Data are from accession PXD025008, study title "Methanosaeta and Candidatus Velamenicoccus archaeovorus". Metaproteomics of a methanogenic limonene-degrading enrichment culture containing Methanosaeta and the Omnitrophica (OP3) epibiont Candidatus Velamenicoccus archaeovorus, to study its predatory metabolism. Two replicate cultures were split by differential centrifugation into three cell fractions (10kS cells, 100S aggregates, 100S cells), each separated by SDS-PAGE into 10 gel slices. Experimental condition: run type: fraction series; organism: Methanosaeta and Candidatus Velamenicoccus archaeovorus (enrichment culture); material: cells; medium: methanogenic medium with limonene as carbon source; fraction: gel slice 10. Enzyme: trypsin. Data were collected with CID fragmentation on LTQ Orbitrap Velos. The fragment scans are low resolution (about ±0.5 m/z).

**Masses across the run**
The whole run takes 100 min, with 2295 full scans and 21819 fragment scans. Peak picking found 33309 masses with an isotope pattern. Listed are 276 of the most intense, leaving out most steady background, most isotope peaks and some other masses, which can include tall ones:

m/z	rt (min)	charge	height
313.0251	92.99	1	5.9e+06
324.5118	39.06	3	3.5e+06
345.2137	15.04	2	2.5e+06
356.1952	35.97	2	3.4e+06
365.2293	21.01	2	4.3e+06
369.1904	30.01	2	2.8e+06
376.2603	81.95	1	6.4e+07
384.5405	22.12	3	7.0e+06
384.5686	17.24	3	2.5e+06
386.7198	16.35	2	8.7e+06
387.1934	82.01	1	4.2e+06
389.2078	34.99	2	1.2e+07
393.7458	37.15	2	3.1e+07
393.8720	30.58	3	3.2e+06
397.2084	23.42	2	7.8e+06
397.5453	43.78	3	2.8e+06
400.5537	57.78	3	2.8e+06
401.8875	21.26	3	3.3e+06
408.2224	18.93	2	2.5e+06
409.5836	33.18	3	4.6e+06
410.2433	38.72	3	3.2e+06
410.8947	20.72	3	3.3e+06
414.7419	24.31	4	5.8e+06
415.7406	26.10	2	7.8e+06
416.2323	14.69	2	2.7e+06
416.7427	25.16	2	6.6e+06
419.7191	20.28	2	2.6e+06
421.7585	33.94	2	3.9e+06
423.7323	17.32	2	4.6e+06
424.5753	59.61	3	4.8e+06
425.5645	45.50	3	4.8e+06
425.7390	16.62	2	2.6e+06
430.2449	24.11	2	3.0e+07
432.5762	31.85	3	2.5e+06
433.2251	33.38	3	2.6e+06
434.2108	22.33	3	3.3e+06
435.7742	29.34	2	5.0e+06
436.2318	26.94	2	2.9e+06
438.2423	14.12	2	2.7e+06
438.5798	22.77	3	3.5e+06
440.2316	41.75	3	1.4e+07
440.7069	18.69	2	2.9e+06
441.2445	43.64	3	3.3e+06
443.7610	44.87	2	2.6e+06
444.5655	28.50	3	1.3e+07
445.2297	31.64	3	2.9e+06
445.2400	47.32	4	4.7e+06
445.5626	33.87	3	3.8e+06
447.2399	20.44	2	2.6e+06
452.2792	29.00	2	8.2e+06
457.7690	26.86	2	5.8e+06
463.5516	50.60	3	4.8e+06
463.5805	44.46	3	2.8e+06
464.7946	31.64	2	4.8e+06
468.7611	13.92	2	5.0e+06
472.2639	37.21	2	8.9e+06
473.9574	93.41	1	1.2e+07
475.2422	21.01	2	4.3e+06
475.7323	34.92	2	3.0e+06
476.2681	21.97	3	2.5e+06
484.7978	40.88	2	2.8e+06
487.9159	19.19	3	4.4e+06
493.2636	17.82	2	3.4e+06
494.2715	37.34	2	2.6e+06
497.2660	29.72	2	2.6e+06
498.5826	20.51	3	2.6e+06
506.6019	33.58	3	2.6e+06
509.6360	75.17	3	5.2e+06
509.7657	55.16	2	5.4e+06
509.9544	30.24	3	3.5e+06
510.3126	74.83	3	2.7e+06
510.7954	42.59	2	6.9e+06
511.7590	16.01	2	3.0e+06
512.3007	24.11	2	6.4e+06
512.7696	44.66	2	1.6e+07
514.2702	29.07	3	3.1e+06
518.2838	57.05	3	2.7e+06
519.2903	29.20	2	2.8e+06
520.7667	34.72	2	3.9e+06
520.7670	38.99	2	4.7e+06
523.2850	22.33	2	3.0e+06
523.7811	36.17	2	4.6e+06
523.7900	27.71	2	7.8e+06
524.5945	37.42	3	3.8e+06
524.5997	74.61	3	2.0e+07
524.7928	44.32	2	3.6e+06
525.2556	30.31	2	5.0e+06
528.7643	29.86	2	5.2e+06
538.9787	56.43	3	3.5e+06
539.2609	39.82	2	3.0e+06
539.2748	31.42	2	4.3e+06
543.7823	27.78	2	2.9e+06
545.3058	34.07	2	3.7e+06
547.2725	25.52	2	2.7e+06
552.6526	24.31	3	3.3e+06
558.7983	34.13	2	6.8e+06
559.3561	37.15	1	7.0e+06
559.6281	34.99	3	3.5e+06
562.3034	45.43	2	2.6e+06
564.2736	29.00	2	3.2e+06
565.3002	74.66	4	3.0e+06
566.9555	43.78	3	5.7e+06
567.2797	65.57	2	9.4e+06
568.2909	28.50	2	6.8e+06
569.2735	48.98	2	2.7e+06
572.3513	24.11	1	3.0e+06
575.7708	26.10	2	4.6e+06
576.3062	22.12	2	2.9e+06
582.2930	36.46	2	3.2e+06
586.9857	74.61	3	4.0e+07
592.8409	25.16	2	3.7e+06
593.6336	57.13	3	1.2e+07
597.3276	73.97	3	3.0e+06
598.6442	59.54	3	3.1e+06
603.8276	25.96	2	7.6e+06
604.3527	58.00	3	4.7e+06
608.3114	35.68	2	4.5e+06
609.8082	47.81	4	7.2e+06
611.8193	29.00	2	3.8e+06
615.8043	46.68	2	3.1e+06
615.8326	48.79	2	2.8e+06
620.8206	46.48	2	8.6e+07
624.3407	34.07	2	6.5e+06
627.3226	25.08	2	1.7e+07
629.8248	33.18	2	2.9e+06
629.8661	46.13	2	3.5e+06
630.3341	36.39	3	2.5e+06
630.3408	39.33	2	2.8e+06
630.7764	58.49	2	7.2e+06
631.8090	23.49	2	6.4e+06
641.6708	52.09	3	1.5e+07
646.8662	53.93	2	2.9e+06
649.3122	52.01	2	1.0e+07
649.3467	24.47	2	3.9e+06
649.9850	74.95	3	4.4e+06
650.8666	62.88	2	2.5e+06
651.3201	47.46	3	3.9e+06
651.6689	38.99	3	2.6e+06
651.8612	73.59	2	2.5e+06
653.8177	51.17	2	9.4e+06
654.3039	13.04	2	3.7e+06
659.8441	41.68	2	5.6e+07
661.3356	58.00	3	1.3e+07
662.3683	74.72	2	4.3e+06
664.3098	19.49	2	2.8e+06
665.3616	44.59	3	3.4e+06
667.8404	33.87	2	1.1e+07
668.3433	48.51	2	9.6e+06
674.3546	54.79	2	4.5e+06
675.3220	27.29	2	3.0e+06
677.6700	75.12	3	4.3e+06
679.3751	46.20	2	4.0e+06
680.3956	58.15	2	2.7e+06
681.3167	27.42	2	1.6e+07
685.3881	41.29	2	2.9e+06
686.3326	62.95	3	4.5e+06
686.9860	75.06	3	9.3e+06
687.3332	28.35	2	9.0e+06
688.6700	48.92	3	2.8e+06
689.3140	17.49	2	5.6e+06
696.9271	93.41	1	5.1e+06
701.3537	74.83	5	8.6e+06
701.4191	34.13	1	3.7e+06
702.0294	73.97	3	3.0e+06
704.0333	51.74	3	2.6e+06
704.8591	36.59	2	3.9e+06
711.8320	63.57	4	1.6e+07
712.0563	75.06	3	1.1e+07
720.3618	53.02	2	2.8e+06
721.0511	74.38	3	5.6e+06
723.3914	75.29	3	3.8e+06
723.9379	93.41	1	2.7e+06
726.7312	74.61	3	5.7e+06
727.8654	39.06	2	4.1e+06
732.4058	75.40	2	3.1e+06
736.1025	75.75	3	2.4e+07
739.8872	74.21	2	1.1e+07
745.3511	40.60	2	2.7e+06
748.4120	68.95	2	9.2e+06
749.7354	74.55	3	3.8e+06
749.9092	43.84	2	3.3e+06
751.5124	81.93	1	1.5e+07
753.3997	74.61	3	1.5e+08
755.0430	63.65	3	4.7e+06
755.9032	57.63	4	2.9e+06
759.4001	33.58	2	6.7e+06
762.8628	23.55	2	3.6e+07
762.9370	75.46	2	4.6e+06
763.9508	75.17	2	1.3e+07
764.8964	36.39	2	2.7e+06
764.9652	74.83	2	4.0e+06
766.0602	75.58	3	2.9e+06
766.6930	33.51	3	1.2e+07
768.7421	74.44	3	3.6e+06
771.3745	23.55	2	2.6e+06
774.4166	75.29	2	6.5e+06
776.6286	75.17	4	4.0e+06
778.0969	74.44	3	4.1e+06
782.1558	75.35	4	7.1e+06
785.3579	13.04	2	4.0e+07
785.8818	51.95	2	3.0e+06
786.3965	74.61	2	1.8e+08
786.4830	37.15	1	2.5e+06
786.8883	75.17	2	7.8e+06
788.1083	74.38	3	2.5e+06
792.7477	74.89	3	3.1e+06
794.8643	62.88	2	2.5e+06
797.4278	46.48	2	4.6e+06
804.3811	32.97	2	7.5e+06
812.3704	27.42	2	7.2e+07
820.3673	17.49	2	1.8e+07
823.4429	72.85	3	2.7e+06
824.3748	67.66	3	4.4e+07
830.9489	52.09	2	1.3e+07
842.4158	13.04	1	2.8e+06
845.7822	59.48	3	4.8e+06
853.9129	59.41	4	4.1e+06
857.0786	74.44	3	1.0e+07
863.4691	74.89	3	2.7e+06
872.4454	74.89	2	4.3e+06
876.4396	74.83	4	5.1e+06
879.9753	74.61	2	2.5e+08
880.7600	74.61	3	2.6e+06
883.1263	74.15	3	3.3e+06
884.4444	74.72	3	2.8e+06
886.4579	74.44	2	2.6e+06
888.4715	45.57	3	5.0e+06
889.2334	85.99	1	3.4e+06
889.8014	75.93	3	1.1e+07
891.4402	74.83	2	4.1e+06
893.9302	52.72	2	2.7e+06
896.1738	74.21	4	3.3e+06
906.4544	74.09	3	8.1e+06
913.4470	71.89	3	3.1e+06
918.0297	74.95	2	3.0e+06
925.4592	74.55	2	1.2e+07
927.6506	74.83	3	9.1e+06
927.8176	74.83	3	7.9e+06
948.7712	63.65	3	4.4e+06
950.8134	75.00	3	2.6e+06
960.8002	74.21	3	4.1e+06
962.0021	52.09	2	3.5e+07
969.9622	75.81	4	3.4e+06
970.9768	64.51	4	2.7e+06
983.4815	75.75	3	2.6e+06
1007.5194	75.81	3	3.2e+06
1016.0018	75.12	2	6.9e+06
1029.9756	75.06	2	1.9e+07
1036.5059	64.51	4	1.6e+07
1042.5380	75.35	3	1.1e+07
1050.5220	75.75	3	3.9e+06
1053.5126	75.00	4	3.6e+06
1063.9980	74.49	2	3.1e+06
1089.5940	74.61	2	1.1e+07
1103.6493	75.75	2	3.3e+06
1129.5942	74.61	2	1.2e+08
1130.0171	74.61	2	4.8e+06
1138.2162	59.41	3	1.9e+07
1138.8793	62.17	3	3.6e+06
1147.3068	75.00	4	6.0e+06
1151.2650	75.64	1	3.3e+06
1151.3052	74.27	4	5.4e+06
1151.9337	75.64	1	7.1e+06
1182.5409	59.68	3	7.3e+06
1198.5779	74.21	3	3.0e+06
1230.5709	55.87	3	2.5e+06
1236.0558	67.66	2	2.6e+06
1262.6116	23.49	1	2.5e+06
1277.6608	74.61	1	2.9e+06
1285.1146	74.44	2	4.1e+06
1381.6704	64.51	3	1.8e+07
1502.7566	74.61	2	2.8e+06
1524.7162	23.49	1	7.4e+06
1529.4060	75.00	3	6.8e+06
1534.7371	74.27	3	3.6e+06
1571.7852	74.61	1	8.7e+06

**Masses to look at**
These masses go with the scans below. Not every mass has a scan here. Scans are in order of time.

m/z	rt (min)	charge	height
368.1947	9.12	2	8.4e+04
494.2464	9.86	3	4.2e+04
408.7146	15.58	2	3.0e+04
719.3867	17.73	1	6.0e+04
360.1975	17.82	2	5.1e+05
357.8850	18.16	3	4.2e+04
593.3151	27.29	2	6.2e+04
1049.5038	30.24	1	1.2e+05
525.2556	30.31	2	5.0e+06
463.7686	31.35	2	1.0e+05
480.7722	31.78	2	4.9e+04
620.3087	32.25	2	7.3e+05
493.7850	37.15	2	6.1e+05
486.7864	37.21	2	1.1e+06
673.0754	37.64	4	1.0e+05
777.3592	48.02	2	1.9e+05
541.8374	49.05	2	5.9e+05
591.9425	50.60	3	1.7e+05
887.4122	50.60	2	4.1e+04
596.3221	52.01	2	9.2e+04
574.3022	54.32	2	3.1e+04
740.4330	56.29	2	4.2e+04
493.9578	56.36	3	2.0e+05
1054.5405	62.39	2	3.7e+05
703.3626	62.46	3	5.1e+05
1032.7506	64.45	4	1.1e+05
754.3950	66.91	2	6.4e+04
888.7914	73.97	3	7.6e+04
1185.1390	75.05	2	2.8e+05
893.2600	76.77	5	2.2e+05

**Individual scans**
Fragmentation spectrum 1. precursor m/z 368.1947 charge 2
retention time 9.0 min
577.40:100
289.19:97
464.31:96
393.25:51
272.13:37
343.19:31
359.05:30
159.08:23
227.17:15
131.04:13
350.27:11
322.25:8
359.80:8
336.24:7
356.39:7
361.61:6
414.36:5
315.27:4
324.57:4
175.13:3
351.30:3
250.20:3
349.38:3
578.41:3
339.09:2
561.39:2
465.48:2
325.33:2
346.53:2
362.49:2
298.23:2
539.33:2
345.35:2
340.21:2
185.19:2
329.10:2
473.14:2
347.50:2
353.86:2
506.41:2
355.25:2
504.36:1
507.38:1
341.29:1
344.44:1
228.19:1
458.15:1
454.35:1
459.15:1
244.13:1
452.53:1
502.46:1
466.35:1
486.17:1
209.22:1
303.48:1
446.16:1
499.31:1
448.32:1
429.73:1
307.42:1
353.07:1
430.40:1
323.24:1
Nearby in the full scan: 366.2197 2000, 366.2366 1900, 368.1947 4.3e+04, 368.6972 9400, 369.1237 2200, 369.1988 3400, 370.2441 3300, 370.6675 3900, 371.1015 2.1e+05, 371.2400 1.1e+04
Fragment matches:
mz,ion
175.13,y1
322.25,y2
393.25,y3
464.31,y4
577.40,y5
289.19,y5(2+)
159.08,b2
272.13,b3
343.19,b4
414.36,b5
561.39,b6
131.04,a2
315.27,a4
359.05,p-H2O(2+)
465.48,y4+i
578.41,y5+i
Peptide matches:
* SALAAM(+15.99)R 0.99

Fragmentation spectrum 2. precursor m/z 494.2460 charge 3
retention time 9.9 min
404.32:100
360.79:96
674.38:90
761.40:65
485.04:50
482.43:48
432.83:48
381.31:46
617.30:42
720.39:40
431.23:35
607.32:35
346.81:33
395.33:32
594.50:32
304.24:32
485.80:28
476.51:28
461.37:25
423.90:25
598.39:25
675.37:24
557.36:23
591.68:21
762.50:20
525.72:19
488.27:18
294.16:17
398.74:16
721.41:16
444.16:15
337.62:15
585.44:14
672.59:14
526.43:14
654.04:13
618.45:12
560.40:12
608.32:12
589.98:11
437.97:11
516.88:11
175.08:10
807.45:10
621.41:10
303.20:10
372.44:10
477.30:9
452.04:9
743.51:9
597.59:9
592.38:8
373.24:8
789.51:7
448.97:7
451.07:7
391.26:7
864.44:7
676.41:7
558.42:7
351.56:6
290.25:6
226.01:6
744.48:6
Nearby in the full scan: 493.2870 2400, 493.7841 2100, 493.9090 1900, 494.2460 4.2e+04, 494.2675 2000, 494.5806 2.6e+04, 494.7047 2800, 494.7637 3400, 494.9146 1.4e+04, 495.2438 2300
Fragment matches:
mz,ion
175.08,y1
303.20,y2
431.23,y3
560.40,y4
617.30,y5
674.38,y6
337.62,y6(2+)
761.40,y7
381.31,y7(2+)
437.97,y8(2+)
594.50,y11(2+)
672.59,y12(2+)
294.16,b2
391.26,b3
607.32,b5
304.24,b5(2+)
720.39,b6
360.79,b6(2+)
807.45,b7
404.32,b7(2+)
864.44,b8
432.83,b8(2+)
461.37,b9(2+)
525.72,b10(2+)
589.98,b11(2+)
654.04,b12(2+)
585.44,y11-H2O(2+)
789.51,b7-H2O
395.33,b7-H2O(2+)
423.90,b8-H2O(2+)
516.88,b10-H2O(2+)
488.27,p-H2O(3+)
608.32,b5+i
618.45,y5+i
675.37,y6+i
721.41,b6+i
762.50,y7+i
Peptide matches:
* HRPSELSGGEQQR 0.99

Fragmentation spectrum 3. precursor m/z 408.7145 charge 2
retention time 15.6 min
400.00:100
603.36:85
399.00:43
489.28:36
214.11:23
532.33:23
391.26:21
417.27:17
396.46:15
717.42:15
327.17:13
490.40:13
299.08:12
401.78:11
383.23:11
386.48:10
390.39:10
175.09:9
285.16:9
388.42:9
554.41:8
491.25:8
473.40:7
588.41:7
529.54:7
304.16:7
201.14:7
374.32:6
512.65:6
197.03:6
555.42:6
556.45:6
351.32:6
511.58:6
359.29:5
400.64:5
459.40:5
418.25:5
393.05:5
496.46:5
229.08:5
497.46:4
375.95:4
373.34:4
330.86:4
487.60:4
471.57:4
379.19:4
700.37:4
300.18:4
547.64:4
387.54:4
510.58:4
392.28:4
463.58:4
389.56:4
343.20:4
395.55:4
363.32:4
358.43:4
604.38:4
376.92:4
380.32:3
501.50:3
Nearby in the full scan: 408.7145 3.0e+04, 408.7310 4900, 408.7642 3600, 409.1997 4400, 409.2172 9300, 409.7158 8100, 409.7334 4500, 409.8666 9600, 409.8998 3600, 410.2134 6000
Fragment matches:
mz,ion
175.09,y1
304.16,y2
417.27,y3
532.33,y4
603.36,y5
717.42,y6
214.11,b2
285.16,b3
700.37,y6-NH3
197.03,b2-NH3
383.23,b4-NH3
400.00,p-H2O(2+)
418.25,y3+i
604.38,y5+i
Peptide matches:
* VNADLER 0.95

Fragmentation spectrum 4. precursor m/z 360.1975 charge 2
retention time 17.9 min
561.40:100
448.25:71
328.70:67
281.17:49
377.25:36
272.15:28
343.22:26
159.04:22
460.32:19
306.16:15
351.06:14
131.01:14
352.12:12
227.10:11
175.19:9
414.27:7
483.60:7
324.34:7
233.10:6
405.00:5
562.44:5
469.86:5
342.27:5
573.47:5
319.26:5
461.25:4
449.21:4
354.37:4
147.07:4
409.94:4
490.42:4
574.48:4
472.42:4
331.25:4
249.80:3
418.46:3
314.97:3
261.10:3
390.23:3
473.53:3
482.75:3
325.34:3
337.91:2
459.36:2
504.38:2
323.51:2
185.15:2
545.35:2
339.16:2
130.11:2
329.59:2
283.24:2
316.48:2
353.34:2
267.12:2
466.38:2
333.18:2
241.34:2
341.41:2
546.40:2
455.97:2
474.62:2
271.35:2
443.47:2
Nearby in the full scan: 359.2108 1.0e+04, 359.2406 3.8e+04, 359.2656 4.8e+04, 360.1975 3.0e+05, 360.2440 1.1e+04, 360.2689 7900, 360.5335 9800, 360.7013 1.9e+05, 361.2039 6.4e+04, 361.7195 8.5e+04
Relative to scan 1, this peptide measures about 15.99 Da lighter. Shared peaks include scan 1's b2, b3, b4, b5 and y1. Moved by the same mass: scan 1's b6 to 545.35, y2 to 306.16, y3 to 377.25, y4 to 448.25, y5 to 561.40.
Fragment matches:
mz,ion
175.19,y1
306.16,y2
377.25,y3
448.25,y4
561.40,y5
281.17,y5(2+)
159.04,b2
272.15,b3
343.22,b4
414.27,b5
545.35,b6
131.01,a2
351.06,p-H2O(2+)
449.21,y4+i
562.44,y5+i
Peptide matches:
* SALAAMR 0.99

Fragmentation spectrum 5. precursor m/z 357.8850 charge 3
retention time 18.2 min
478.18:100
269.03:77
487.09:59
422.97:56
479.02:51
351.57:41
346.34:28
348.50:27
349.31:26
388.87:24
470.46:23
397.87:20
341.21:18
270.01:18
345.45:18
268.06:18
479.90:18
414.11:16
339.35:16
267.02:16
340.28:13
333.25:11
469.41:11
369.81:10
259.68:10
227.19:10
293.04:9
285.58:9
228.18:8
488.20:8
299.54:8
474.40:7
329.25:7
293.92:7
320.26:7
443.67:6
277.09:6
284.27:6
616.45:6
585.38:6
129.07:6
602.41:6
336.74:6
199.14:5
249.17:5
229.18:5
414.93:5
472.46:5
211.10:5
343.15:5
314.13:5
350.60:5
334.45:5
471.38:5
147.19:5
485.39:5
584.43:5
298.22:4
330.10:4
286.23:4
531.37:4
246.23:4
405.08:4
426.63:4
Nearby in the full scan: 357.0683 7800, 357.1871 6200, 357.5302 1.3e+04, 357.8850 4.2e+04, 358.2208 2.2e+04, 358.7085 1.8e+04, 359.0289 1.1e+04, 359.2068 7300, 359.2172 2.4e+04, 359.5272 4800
Fragment matches:
mz,ion
147.19,y1
246.23,y2
345.45,y3
474.40,y4
422.97,y7(2+)
487.09,y8(2+)
485.39,b4
Peptide matches:
* VQKELEVVK 0.85
* other 0.15

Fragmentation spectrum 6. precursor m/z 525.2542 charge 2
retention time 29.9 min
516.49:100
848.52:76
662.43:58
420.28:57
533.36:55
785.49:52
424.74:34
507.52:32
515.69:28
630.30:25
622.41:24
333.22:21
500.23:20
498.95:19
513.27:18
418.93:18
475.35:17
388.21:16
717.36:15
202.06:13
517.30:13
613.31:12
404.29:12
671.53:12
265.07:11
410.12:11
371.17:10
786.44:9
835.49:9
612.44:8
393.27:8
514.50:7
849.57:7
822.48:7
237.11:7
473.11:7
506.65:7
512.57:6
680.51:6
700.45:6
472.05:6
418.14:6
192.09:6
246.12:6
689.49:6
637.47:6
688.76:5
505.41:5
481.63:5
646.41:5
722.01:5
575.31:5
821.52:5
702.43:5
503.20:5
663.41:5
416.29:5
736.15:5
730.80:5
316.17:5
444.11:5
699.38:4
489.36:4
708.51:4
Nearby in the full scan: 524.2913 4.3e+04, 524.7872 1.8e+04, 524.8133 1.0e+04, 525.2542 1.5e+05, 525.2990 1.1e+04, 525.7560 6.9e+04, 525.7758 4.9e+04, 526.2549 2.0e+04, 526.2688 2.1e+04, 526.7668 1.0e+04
Fragment matches:
mz,ion
246.12,y2
333.22,y3
420.28,y4
533.36,y5
662.43,y6
848.52,y7
424.74,y7(2+)
202.06,b2
388.21,b3
630.30,b5
717.36,b6
316.17,y3-NH3
371.17,b3-NH3
500.23,b4-NH3
613.31,b5-NH3
699.38,b6-H2O
516.49,p-H2O(2+)
663.41,y6+i
849.57,y7+i
Peptide matches:
* SNWELSSAR 0.99

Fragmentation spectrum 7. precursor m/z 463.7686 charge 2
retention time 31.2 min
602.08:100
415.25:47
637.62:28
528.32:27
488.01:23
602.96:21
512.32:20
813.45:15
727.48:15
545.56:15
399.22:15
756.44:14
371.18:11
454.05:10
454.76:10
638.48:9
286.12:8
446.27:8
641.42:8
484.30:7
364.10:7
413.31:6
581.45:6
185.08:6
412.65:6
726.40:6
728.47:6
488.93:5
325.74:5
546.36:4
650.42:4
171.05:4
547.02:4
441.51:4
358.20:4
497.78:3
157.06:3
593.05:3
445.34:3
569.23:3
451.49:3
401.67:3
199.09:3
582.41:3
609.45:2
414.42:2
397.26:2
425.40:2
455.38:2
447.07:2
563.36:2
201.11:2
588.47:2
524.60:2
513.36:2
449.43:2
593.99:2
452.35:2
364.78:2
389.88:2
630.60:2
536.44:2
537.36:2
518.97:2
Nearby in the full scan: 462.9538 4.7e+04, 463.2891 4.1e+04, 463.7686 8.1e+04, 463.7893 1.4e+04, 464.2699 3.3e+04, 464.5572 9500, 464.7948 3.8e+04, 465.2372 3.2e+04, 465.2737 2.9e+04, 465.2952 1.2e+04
Fragment matches:
mz,ion
358.20,y4
415.25,y5
528.32,y6
641.42,y7
756.44,y8
813.45,y9
171.05,b2
286.12,b3
399.22,b4
512.32,b5
397.26,y5-H2O
371.18,a4
484.30,a5
454.76,p-H2O(2+)
513.36,b5+i
Peptide matches:
* IGDLIGPGGK 0.99

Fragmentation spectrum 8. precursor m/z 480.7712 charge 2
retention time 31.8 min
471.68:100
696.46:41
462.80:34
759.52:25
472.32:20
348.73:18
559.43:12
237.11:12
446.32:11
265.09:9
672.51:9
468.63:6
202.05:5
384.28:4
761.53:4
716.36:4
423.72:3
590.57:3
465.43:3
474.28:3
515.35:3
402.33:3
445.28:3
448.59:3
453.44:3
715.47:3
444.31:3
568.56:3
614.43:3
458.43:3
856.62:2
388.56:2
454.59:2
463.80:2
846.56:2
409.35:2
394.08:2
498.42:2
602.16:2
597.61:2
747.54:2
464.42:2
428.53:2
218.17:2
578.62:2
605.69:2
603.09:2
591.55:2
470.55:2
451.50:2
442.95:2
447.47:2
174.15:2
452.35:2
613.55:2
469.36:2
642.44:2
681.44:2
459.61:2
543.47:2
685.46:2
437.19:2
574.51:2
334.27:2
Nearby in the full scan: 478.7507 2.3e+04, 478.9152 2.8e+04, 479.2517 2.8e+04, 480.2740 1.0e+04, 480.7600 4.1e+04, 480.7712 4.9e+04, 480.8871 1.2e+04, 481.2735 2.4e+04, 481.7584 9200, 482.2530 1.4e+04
Fragment matches:
mz,ion
446.32,y4
559.43,y5
672.51,y6
759.52,y7
846.56,y8
202.05,b2
402.33,b4
515.35,b5
685.46,b7
384.28,b4-H2O
471.68,p-H2O(2+)
447.47,y4+i
Peptide matches:
* NSSLIGLEK 0.99

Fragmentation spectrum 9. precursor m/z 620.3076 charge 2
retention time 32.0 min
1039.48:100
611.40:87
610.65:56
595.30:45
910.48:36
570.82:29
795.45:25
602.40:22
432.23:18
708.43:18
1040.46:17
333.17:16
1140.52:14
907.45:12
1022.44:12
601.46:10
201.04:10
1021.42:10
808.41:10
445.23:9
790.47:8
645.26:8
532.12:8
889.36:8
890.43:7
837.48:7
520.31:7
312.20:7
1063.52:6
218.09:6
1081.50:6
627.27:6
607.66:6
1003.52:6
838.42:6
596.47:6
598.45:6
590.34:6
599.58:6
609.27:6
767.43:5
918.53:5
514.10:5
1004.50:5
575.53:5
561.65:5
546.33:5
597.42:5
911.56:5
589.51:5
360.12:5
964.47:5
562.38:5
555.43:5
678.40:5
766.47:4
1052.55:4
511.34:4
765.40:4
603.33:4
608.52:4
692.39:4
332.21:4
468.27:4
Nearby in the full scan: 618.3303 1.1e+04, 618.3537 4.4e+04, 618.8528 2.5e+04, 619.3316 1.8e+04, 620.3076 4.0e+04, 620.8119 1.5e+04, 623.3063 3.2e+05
Fragment matches:
mz,ion
218.09,y2
333.17,y3
432.23,y4
595.30,y5
708.43,y6
795.45,y7
910.48,y8
1039.48,y9
520.31,y9(2+)
1140.52,y10
570.82,y10(2+)
201.04,b2
445.23,b4
532.12,b5
645.26,b6
808.41,b7
907.45,b8
1022.44,b9
1021.42,y9-H2O
312.20,b3-H2O
627.27,b6-H2O
790.47,b7-H2O
889.36,b8-H2O
611.40,p-H2O(2+)
596.47,y5+i
911.56,y8+i
1040.46,y9+i
Peptide matches:
* VTEDSLYVDAK 0.99

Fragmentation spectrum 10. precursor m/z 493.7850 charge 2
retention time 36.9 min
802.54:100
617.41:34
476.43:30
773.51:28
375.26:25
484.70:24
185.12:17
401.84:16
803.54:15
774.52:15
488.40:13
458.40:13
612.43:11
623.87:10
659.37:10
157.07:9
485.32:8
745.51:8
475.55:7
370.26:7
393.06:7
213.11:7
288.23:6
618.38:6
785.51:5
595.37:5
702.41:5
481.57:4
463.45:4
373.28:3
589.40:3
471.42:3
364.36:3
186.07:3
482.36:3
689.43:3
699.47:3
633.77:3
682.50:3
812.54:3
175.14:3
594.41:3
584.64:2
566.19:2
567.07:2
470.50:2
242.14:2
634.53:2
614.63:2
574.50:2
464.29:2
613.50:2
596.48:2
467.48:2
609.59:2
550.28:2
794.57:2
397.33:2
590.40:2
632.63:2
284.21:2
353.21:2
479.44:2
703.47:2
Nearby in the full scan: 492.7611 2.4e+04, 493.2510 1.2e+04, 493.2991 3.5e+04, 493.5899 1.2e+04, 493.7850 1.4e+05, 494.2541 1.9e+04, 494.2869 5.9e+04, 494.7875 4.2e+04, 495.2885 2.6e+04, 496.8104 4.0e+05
Fragment matches:
mz,ion
175.14,y1
288.23,y2
375.26,y3
488.40,y4
617.41,y5
745.51,y6
373.28,y6(2+)
802.54,y7
401.84,y7(2+)
458.40,y8(2+)
185.12,b2
242.14,b3
370.26,b4
612.43,b6
699.47,b7
812.54,b8
785.51,y7-NH3
594.41,b6-H2O
595.37,b6-NH3
157.07,y1-H2O or a2
484.70,p-H2O(2+)
596.48,b6-NH3+i
613.50,b6+i
618.38,y5+i
803.54,y7+i
Peptide matches:
* ALGQELSLR 0.99

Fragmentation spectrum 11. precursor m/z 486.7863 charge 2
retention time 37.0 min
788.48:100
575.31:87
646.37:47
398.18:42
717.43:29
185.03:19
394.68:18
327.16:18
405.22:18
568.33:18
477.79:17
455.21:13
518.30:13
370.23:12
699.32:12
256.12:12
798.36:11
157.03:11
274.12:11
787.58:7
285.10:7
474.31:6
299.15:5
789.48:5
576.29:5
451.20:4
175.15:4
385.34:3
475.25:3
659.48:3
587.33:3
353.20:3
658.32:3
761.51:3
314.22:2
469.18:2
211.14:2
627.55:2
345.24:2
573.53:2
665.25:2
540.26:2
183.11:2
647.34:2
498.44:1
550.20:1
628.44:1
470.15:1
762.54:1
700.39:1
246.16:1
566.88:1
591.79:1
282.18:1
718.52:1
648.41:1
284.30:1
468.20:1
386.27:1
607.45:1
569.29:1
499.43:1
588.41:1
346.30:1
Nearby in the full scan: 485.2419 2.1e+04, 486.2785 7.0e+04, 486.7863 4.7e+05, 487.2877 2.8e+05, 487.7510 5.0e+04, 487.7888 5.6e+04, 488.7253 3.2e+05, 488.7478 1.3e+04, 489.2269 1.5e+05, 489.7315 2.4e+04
Fragment matches:
mz,ion
175.15,y1
274.12,y2
405.22,y3
518.30,y4
575.31,y5
646.37,y6
717.43,y7
788.48,y8
394.68,y8(2+)
451.20,y9(2+)
185.03,b2
256.12,b3
327.16,b4
398.18,b5
455.21,b6
568.33,b7
699.32,b8
798.36,b9
299.15,a4
370.23,a5
157.03,y1-H2O or a2
477.79,p-H2O(2+)
569.29,b7+i
576.29,y5+i
647.34,y6+i
700.39,b8+i
718.52,y7+i
789.48,y8+i
Peptide matches:
* AIAAAGLMVR 0.99

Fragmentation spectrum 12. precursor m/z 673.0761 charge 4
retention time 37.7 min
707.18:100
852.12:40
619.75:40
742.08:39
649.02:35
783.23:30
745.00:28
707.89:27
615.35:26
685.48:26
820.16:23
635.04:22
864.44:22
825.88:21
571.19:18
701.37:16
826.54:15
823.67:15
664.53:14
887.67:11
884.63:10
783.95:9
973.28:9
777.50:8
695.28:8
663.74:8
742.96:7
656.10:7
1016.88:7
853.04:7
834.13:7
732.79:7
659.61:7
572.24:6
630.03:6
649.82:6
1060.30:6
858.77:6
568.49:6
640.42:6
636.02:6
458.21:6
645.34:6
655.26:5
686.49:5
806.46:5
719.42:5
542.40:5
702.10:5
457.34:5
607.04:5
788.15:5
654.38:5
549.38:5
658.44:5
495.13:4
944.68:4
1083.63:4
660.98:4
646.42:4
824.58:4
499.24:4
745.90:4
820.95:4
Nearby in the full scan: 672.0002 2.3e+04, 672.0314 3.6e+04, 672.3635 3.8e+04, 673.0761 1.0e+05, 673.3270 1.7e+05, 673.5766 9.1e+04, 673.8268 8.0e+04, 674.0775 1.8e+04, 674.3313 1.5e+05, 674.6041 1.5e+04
Fragment matches:
mz,ion
635.04,y12(2+)
685.48,y13(2+)
742.08,y14(2+)
823.67,y15(2+)
852.12,y16(2+)
944.68,y18(2+)
973.28,y19(2+)
649.02,y19(3+)
707.18,y21(3+)
745.00,y22(3+)
783.23,y23(3+)
825.88,y24(3+)
864.44,y25(3+)
458.21,b4
571.19,b5
658.44,b6
887.67,y17(2+) or b18(2+)
572.24,b5+i
Peptide matches:
* VDQDLSSGNAGYLTGASHEDLQAGRK 0.99

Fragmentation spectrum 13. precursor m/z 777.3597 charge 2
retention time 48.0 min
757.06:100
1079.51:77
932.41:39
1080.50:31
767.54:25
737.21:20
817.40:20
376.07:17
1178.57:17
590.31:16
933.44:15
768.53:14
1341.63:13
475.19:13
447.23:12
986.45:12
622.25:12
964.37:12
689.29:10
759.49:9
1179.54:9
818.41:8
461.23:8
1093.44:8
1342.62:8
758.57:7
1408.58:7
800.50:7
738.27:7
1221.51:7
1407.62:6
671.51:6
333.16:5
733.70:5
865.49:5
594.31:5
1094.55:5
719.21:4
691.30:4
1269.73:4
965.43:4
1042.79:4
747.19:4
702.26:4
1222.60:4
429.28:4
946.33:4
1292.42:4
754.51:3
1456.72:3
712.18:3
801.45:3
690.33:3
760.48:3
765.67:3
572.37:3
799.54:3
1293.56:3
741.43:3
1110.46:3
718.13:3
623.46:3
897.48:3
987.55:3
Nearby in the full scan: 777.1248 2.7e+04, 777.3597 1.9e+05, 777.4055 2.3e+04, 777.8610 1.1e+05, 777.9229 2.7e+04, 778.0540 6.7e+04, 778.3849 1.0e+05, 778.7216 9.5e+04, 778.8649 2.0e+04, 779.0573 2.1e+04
Fragment matches:
mz,ion
333.16,y3
461.23,y4
590.31,y5
689.29,y6
817.40,y7
932.41,y8
1079.51,y9
1178.57,y10
1341.63,y11
1456.72,y12
376.07,b3
475.19,b4
622.25,b5
737.21,b6
865.49,b7
964.37,b8
1093.44,b9
1221.51,b10
1292.42,b11
1407.62,b12
719.21,b6-H2O
946.33,b8-H2O
447.23,a4
594.31,a5
690.33,y6+i
738.27,b6+i
818.41,y7+i
933.44,y8+i
965.43,b8+i
1080.50,y9+i
1094.55,b9+i
1179.54,y10+i
1222.60,b10+i
1293.56,b11+i
1342.62,y11+i
Peptide matches:
* PDYVFDQVEQADK 0.99

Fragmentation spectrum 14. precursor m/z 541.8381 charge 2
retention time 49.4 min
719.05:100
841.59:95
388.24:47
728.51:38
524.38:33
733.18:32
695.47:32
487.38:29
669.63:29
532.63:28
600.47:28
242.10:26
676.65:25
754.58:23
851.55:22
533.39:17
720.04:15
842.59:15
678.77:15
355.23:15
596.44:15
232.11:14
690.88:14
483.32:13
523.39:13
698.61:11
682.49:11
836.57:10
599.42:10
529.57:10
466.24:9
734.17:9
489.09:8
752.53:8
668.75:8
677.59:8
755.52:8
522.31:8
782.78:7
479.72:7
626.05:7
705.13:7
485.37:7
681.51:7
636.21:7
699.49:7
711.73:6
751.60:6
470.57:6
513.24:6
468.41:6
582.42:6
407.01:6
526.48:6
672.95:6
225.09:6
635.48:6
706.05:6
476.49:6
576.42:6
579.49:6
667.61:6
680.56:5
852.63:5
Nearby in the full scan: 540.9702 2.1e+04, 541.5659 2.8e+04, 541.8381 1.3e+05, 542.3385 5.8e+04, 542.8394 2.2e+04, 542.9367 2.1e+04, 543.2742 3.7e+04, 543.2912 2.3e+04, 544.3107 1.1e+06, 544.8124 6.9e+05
Fragment matches:
mz,ion
232.11,y2
388.24,y4
487.38,y5
600.47,y6
728.51,y7
841.59,y8
485.37,y9(2+)
242.10,b2
355.23,b3
483.32,b4
596.44,b5
695.47,b6
752.53,b7
851.55,b8
582.42,y6-H2O
225.09,b2-NH3
466.24,b4-NH3
842.59,y8+i
852.63,b8+i
Peptide matches:
* LQLQLVGVGR 0.99

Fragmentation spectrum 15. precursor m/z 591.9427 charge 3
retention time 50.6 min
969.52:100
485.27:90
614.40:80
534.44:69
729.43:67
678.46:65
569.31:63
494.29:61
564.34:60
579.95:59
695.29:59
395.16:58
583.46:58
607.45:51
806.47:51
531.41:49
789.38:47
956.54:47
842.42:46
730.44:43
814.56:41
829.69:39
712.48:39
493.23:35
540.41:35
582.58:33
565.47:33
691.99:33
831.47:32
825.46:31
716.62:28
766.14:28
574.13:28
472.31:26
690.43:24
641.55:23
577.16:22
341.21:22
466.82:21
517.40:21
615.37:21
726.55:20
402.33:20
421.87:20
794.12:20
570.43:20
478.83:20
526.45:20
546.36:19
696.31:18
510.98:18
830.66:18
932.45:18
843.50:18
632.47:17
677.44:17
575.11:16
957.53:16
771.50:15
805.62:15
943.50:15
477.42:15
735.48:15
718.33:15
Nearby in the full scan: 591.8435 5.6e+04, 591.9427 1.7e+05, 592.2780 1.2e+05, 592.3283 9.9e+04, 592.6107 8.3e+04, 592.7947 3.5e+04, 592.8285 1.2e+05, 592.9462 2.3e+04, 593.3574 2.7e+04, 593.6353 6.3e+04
Fragment matches:
mz,ion
493.23,y5
564.34,y6
695.29,y7
842.42,y8
421.87,y8(2+)
943.50,y9
716.62,y13(2+)
718.33,b6
831.47,b7
932.45,b8
466.82,b8(2+)
540.41,b9(2+)
641.55,b11(2+)
691.99,b12(2+)
735.48,b13(2+)
814.56,b15(2+)
546.36,y6-H2O
632.47,b11-H2O(2+)
726.55,b13-H2O(2+)
472.31,y9(2+) or b4
696.31,y7+i
843.50,y8+i
Peptide matches:
* ADREDMITFMATSGTK 0.99

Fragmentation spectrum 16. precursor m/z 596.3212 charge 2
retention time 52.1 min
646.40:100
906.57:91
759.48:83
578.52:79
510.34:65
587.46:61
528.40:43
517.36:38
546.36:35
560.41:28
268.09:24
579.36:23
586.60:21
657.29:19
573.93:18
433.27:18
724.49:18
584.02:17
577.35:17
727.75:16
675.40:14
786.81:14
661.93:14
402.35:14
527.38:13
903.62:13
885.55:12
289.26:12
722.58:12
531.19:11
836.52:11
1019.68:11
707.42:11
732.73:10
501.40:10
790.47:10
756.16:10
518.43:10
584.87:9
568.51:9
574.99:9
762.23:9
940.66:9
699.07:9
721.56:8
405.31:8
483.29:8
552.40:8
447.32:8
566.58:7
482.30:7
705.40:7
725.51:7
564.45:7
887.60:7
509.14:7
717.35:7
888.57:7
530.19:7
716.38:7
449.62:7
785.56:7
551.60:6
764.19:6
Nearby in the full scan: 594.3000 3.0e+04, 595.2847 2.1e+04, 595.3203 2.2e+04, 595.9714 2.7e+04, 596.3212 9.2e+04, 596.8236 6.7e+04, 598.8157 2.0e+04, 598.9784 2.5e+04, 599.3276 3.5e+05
Fragment matches:
mz,ion
289.26,y2
402.35,y3
517.36,y4
646.40,y5
759.48,y6
906.57,y7
1019.68,y8
510.34,y8(2+)
433.27,b4
546.36,b5
675.40,b6
790.47,b7
903.62,b8
528.40,b5-H2O
885.55,b8-H2O
405.31,a4
587.46,p-H2O(2+)
518.43,y4+i
Peptide matches:
* ATIFLEDINR 0.99

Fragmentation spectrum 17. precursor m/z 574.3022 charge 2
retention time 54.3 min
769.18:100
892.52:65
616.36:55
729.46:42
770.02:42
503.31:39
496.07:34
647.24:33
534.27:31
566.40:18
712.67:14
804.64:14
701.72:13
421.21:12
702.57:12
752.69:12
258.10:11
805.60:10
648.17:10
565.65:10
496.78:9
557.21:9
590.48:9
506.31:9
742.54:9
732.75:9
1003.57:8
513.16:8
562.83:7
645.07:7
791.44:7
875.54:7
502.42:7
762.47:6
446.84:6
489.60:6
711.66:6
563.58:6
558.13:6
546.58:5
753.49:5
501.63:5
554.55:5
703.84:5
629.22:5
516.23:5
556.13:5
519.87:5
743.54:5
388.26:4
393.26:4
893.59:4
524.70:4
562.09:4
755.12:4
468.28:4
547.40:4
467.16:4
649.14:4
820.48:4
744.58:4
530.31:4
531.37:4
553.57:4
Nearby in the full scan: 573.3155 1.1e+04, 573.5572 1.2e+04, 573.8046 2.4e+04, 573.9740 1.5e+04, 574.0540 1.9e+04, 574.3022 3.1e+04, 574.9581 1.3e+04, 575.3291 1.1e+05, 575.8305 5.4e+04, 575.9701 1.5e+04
Fragment matches: none
Peptide matches: unidentified

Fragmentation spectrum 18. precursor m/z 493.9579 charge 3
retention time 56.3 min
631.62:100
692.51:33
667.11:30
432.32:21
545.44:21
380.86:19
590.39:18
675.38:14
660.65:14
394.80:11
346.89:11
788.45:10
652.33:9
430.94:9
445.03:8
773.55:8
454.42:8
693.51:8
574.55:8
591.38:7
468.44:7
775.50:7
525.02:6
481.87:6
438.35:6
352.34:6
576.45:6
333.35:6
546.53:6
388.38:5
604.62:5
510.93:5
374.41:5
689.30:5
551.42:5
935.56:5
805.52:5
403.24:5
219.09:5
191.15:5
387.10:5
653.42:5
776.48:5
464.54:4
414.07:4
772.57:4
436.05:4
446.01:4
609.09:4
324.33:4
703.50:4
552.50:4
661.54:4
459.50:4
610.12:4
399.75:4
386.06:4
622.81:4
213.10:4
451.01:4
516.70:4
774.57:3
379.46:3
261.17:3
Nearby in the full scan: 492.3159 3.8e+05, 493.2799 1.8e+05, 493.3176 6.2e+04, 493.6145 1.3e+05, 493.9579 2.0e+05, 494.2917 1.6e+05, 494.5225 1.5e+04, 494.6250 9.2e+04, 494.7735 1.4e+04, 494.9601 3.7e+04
Fragment matches:
mz,ion
432.32,y4
545.44,y5
692.51,y6
346.89,y6(2+)
805.52,y7
403.24,y7(2+)
631.62,y11(2+)
667.11,y12(2+)
445.03,y12(3+)
219.09,b2
576.45,b5
675.38,b6
788.45,b7
935.56,b8
191.15,a2
546.53,y5+i
693.51,y6+i
Peptide matches:
* FANDKVLFLVSVK 0.99

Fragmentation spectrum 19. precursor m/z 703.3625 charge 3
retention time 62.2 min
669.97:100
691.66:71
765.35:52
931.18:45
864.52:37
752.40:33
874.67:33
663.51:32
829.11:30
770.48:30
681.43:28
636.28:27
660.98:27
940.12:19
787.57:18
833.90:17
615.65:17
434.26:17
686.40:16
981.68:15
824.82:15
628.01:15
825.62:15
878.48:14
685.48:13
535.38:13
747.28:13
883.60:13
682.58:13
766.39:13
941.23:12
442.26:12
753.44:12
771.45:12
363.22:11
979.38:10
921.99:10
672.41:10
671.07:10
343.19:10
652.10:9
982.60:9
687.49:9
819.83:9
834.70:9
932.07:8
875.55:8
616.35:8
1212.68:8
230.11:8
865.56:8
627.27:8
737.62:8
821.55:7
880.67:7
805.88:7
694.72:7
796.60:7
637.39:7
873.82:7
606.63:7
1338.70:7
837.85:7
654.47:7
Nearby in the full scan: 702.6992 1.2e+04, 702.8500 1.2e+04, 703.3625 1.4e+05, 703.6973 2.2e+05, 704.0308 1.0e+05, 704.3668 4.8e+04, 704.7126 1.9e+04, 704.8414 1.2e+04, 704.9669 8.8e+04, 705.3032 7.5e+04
Fragment matches:
mz,ion
363.22,y3
434.26,y4
535.38,y5
636.28,y6
765.35,y7
878.48,y8
979.38,y9
1338.70,y12
669.97,y12(2+)
805.88,y15(2+)
833.90,y16(2+)
883.60,y17(2+)
940.12,y18(2+)
230.11,b2
343.19,b3
442.26,b4
770.48,b8
672.41,b13(2+)
787.57,b15(2+)
837.85,b16(2+)
931.18,b18(2+)
981.68,b19(2+)
660.98,y12-H2O(2+)
796.60,y15-H2O(2+)
874.67,y17-H2O(2+)
681.43,b7-H2O
752.40,b8-H2O
1212.68,b12-H2O
663.51,b13-H2O(2+)
829.11,b16-H2O(2+)
864.52,b17-H2O(2+)
921.99,b18-H2O(2+)
637.39,y6+i
682.58,b7-H2O+i
766.39,y7+i
771.45,b8+i
Peptide matches:
* TQLVGSIAPDFTLETTADTK 0.99

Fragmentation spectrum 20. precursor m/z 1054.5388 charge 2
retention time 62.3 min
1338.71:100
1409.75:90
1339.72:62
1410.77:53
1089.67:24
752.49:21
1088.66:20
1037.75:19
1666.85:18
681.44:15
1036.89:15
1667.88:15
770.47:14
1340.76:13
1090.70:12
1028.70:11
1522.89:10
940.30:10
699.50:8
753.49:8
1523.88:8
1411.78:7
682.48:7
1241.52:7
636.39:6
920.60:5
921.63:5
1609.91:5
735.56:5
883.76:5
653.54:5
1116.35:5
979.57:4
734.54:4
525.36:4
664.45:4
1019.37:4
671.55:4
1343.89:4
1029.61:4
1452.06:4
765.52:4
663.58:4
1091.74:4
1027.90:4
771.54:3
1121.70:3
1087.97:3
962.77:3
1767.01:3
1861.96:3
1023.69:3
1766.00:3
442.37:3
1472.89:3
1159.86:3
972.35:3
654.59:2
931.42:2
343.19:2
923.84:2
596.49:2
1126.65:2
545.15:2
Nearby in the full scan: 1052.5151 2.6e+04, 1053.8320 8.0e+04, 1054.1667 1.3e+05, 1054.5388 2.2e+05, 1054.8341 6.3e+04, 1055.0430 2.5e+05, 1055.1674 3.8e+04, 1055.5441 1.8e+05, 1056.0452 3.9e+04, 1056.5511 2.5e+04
The same neutral mass as scan 19, at another charge and at about the same time. The peaks in common include that scan's b3, b4, b8, y6, y7, y9, y12 and y18(2+).
Fragment matches:
mz,ion
636.39,y6
765.52,y7
979.57,y9
1126.65,y10
1241.52,y11
1338.71,y12
1409.75,y13
1522.89,y14
1609.91,y15
1666.85,y16
1766.00,y17
940.30,y18(2+)
343.19,b3
442.37,b4
699.50,b7
770.47,b8
1343.89,b13
1472.89,b14
1861.96,y18-NH3
681.44,b7-H2O
752.49,b8-H2O
671.55,a7
771.54,b8+i
1339.72,y12+i
1410.77,y13+i
1523.88,y14+i
1667.88,y16+i
1767.01,y17+i
Peptide matches:
* TQLVGSIAPDFTLETTADTK 0.99

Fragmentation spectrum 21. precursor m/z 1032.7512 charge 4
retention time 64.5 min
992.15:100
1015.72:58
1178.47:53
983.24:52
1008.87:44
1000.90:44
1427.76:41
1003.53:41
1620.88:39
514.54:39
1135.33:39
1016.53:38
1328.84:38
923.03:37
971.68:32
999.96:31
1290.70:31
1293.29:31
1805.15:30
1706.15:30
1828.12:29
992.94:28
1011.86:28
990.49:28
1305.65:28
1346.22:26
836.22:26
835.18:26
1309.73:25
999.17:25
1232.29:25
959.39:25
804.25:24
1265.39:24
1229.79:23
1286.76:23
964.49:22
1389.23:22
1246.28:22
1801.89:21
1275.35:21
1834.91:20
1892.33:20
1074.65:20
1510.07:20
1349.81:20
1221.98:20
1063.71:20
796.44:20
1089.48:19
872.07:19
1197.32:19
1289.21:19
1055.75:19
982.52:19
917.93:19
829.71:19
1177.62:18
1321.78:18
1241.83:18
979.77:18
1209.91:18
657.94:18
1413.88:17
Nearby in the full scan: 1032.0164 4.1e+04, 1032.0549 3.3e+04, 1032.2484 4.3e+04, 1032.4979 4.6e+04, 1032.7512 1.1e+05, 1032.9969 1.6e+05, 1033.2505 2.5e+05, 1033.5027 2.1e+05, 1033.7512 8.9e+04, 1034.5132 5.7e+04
Fragment matches: none
Peptide matches: none found

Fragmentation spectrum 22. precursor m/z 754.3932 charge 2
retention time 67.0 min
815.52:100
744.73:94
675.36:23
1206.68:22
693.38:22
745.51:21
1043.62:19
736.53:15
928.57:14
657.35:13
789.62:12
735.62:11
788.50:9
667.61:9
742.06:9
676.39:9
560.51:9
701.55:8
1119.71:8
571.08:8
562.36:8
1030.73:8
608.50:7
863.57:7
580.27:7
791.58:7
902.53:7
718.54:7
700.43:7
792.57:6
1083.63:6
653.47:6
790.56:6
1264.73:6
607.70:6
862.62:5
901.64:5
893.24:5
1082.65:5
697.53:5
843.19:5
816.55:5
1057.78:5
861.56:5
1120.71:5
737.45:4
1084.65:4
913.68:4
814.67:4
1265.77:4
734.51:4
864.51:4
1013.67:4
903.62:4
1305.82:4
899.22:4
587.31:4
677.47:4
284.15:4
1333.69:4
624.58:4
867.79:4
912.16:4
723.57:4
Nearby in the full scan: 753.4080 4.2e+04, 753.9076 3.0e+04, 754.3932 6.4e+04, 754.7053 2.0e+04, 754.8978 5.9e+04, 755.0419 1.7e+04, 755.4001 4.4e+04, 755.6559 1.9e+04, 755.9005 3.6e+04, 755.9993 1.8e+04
Fragment matches:
mz,ion
718.54,y6
815.52,y7
928.57,y8
1043.62,y9
1206.68,y10
653.47,y11(2+)
580.27,b5
693.38,b6
861.56,b8
1333.69,b12
700.43,y6-H2O
284.15,b3-H2O
562.36,b5-H2O
675.36,b6-H2O
676.39,b6-H2O+i
816.55,y7+i
Peptide matches:
* TTVYDIPADMLIR 0.99

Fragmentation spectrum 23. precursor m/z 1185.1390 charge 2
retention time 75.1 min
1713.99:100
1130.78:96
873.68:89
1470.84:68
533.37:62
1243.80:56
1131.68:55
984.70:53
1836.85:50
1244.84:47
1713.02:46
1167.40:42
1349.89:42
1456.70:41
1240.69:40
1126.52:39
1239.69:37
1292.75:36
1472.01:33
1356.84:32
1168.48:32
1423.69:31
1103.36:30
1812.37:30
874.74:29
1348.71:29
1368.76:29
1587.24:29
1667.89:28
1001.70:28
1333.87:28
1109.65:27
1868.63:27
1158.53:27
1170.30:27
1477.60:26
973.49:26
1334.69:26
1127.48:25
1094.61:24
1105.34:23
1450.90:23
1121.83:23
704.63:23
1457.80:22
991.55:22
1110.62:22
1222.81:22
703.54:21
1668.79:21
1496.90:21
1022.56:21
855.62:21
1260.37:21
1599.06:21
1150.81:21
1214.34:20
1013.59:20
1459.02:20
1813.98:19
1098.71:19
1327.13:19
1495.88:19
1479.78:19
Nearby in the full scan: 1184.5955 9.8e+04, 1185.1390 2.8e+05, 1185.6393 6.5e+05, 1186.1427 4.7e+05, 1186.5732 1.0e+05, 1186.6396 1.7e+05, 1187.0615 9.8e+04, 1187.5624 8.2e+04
Fragment matches:
mz,ion
533.37,y4
703.54,y6
873.68,y8
1001.70,y9
1130.78,y10
1243.80,y11
1356.84,y12
1470.84,y13
1599.06,y14
1713.02,y15
1013.59,b9
1126.52,b10
1239.69,b11
1368.76,b12
1496.90,b13
855.62,y8-H2O
1109.65,b10-NH3
1479.78,b13-NH3
874.74,y8+i
1110.62,b10-NH3+i
1127.48,b10+i
1131.68,y10+i
1244.84,y11+i
1472.01,y13+i
Peptide matches:
* ITDVEVNQNIIEQGLGIWSLK 0.99

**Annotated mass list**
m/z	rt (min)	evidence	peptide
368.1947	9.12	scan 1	SALAAM(+15.99)R
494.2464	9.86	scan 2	HRPSELSGGEQQR
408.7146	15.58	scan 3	VNADLER
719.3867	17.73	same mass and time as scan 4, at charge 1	SALAAMR
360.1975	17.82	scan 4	SALAAMR
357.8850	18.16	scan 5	VQKELEVVK
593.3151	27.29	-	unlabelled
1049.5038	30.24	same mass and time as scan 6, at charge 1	SNWELSSAR
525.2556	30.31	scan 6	SNWELSSAR
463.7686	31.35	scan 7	IGDLIGPGGK
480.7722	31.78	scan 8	NSSLIGLEK
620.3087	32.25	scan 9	VTEDSLYVDAK
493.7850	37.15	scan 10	ALGQELSLR
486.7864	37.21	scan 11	AIAAAGLMVR
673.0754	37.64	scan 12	VDQDLSSGNAGYLTGASHEDLQAGRK
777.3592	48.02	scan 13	PDYVFDQVEQADK
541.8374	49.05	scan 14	LQLQLVGVGR
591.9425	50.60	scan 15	ADREDMITFMATSGTK
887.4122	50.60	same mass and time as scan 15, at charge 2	ADREDMITFMATSGTK
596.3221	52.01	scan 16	ATIFLEDINR
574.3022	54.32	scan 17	unlabelled
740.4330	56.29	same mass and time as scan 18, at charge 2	FANDKVLFLVSVK
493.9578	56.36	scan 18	FANDKVLFLVSVK
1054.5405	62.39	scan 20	TQLVGSIAPDFTLETTADTK
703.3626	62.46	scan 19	TQLVGSIAPDFTLETTADTK
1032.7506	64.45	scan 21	unlabelled
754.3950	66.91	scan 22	TTVYDIPADMLIR
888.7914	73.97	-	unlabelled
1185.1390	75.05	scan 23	ITDVEVNQNIIEQGLGIWSLK
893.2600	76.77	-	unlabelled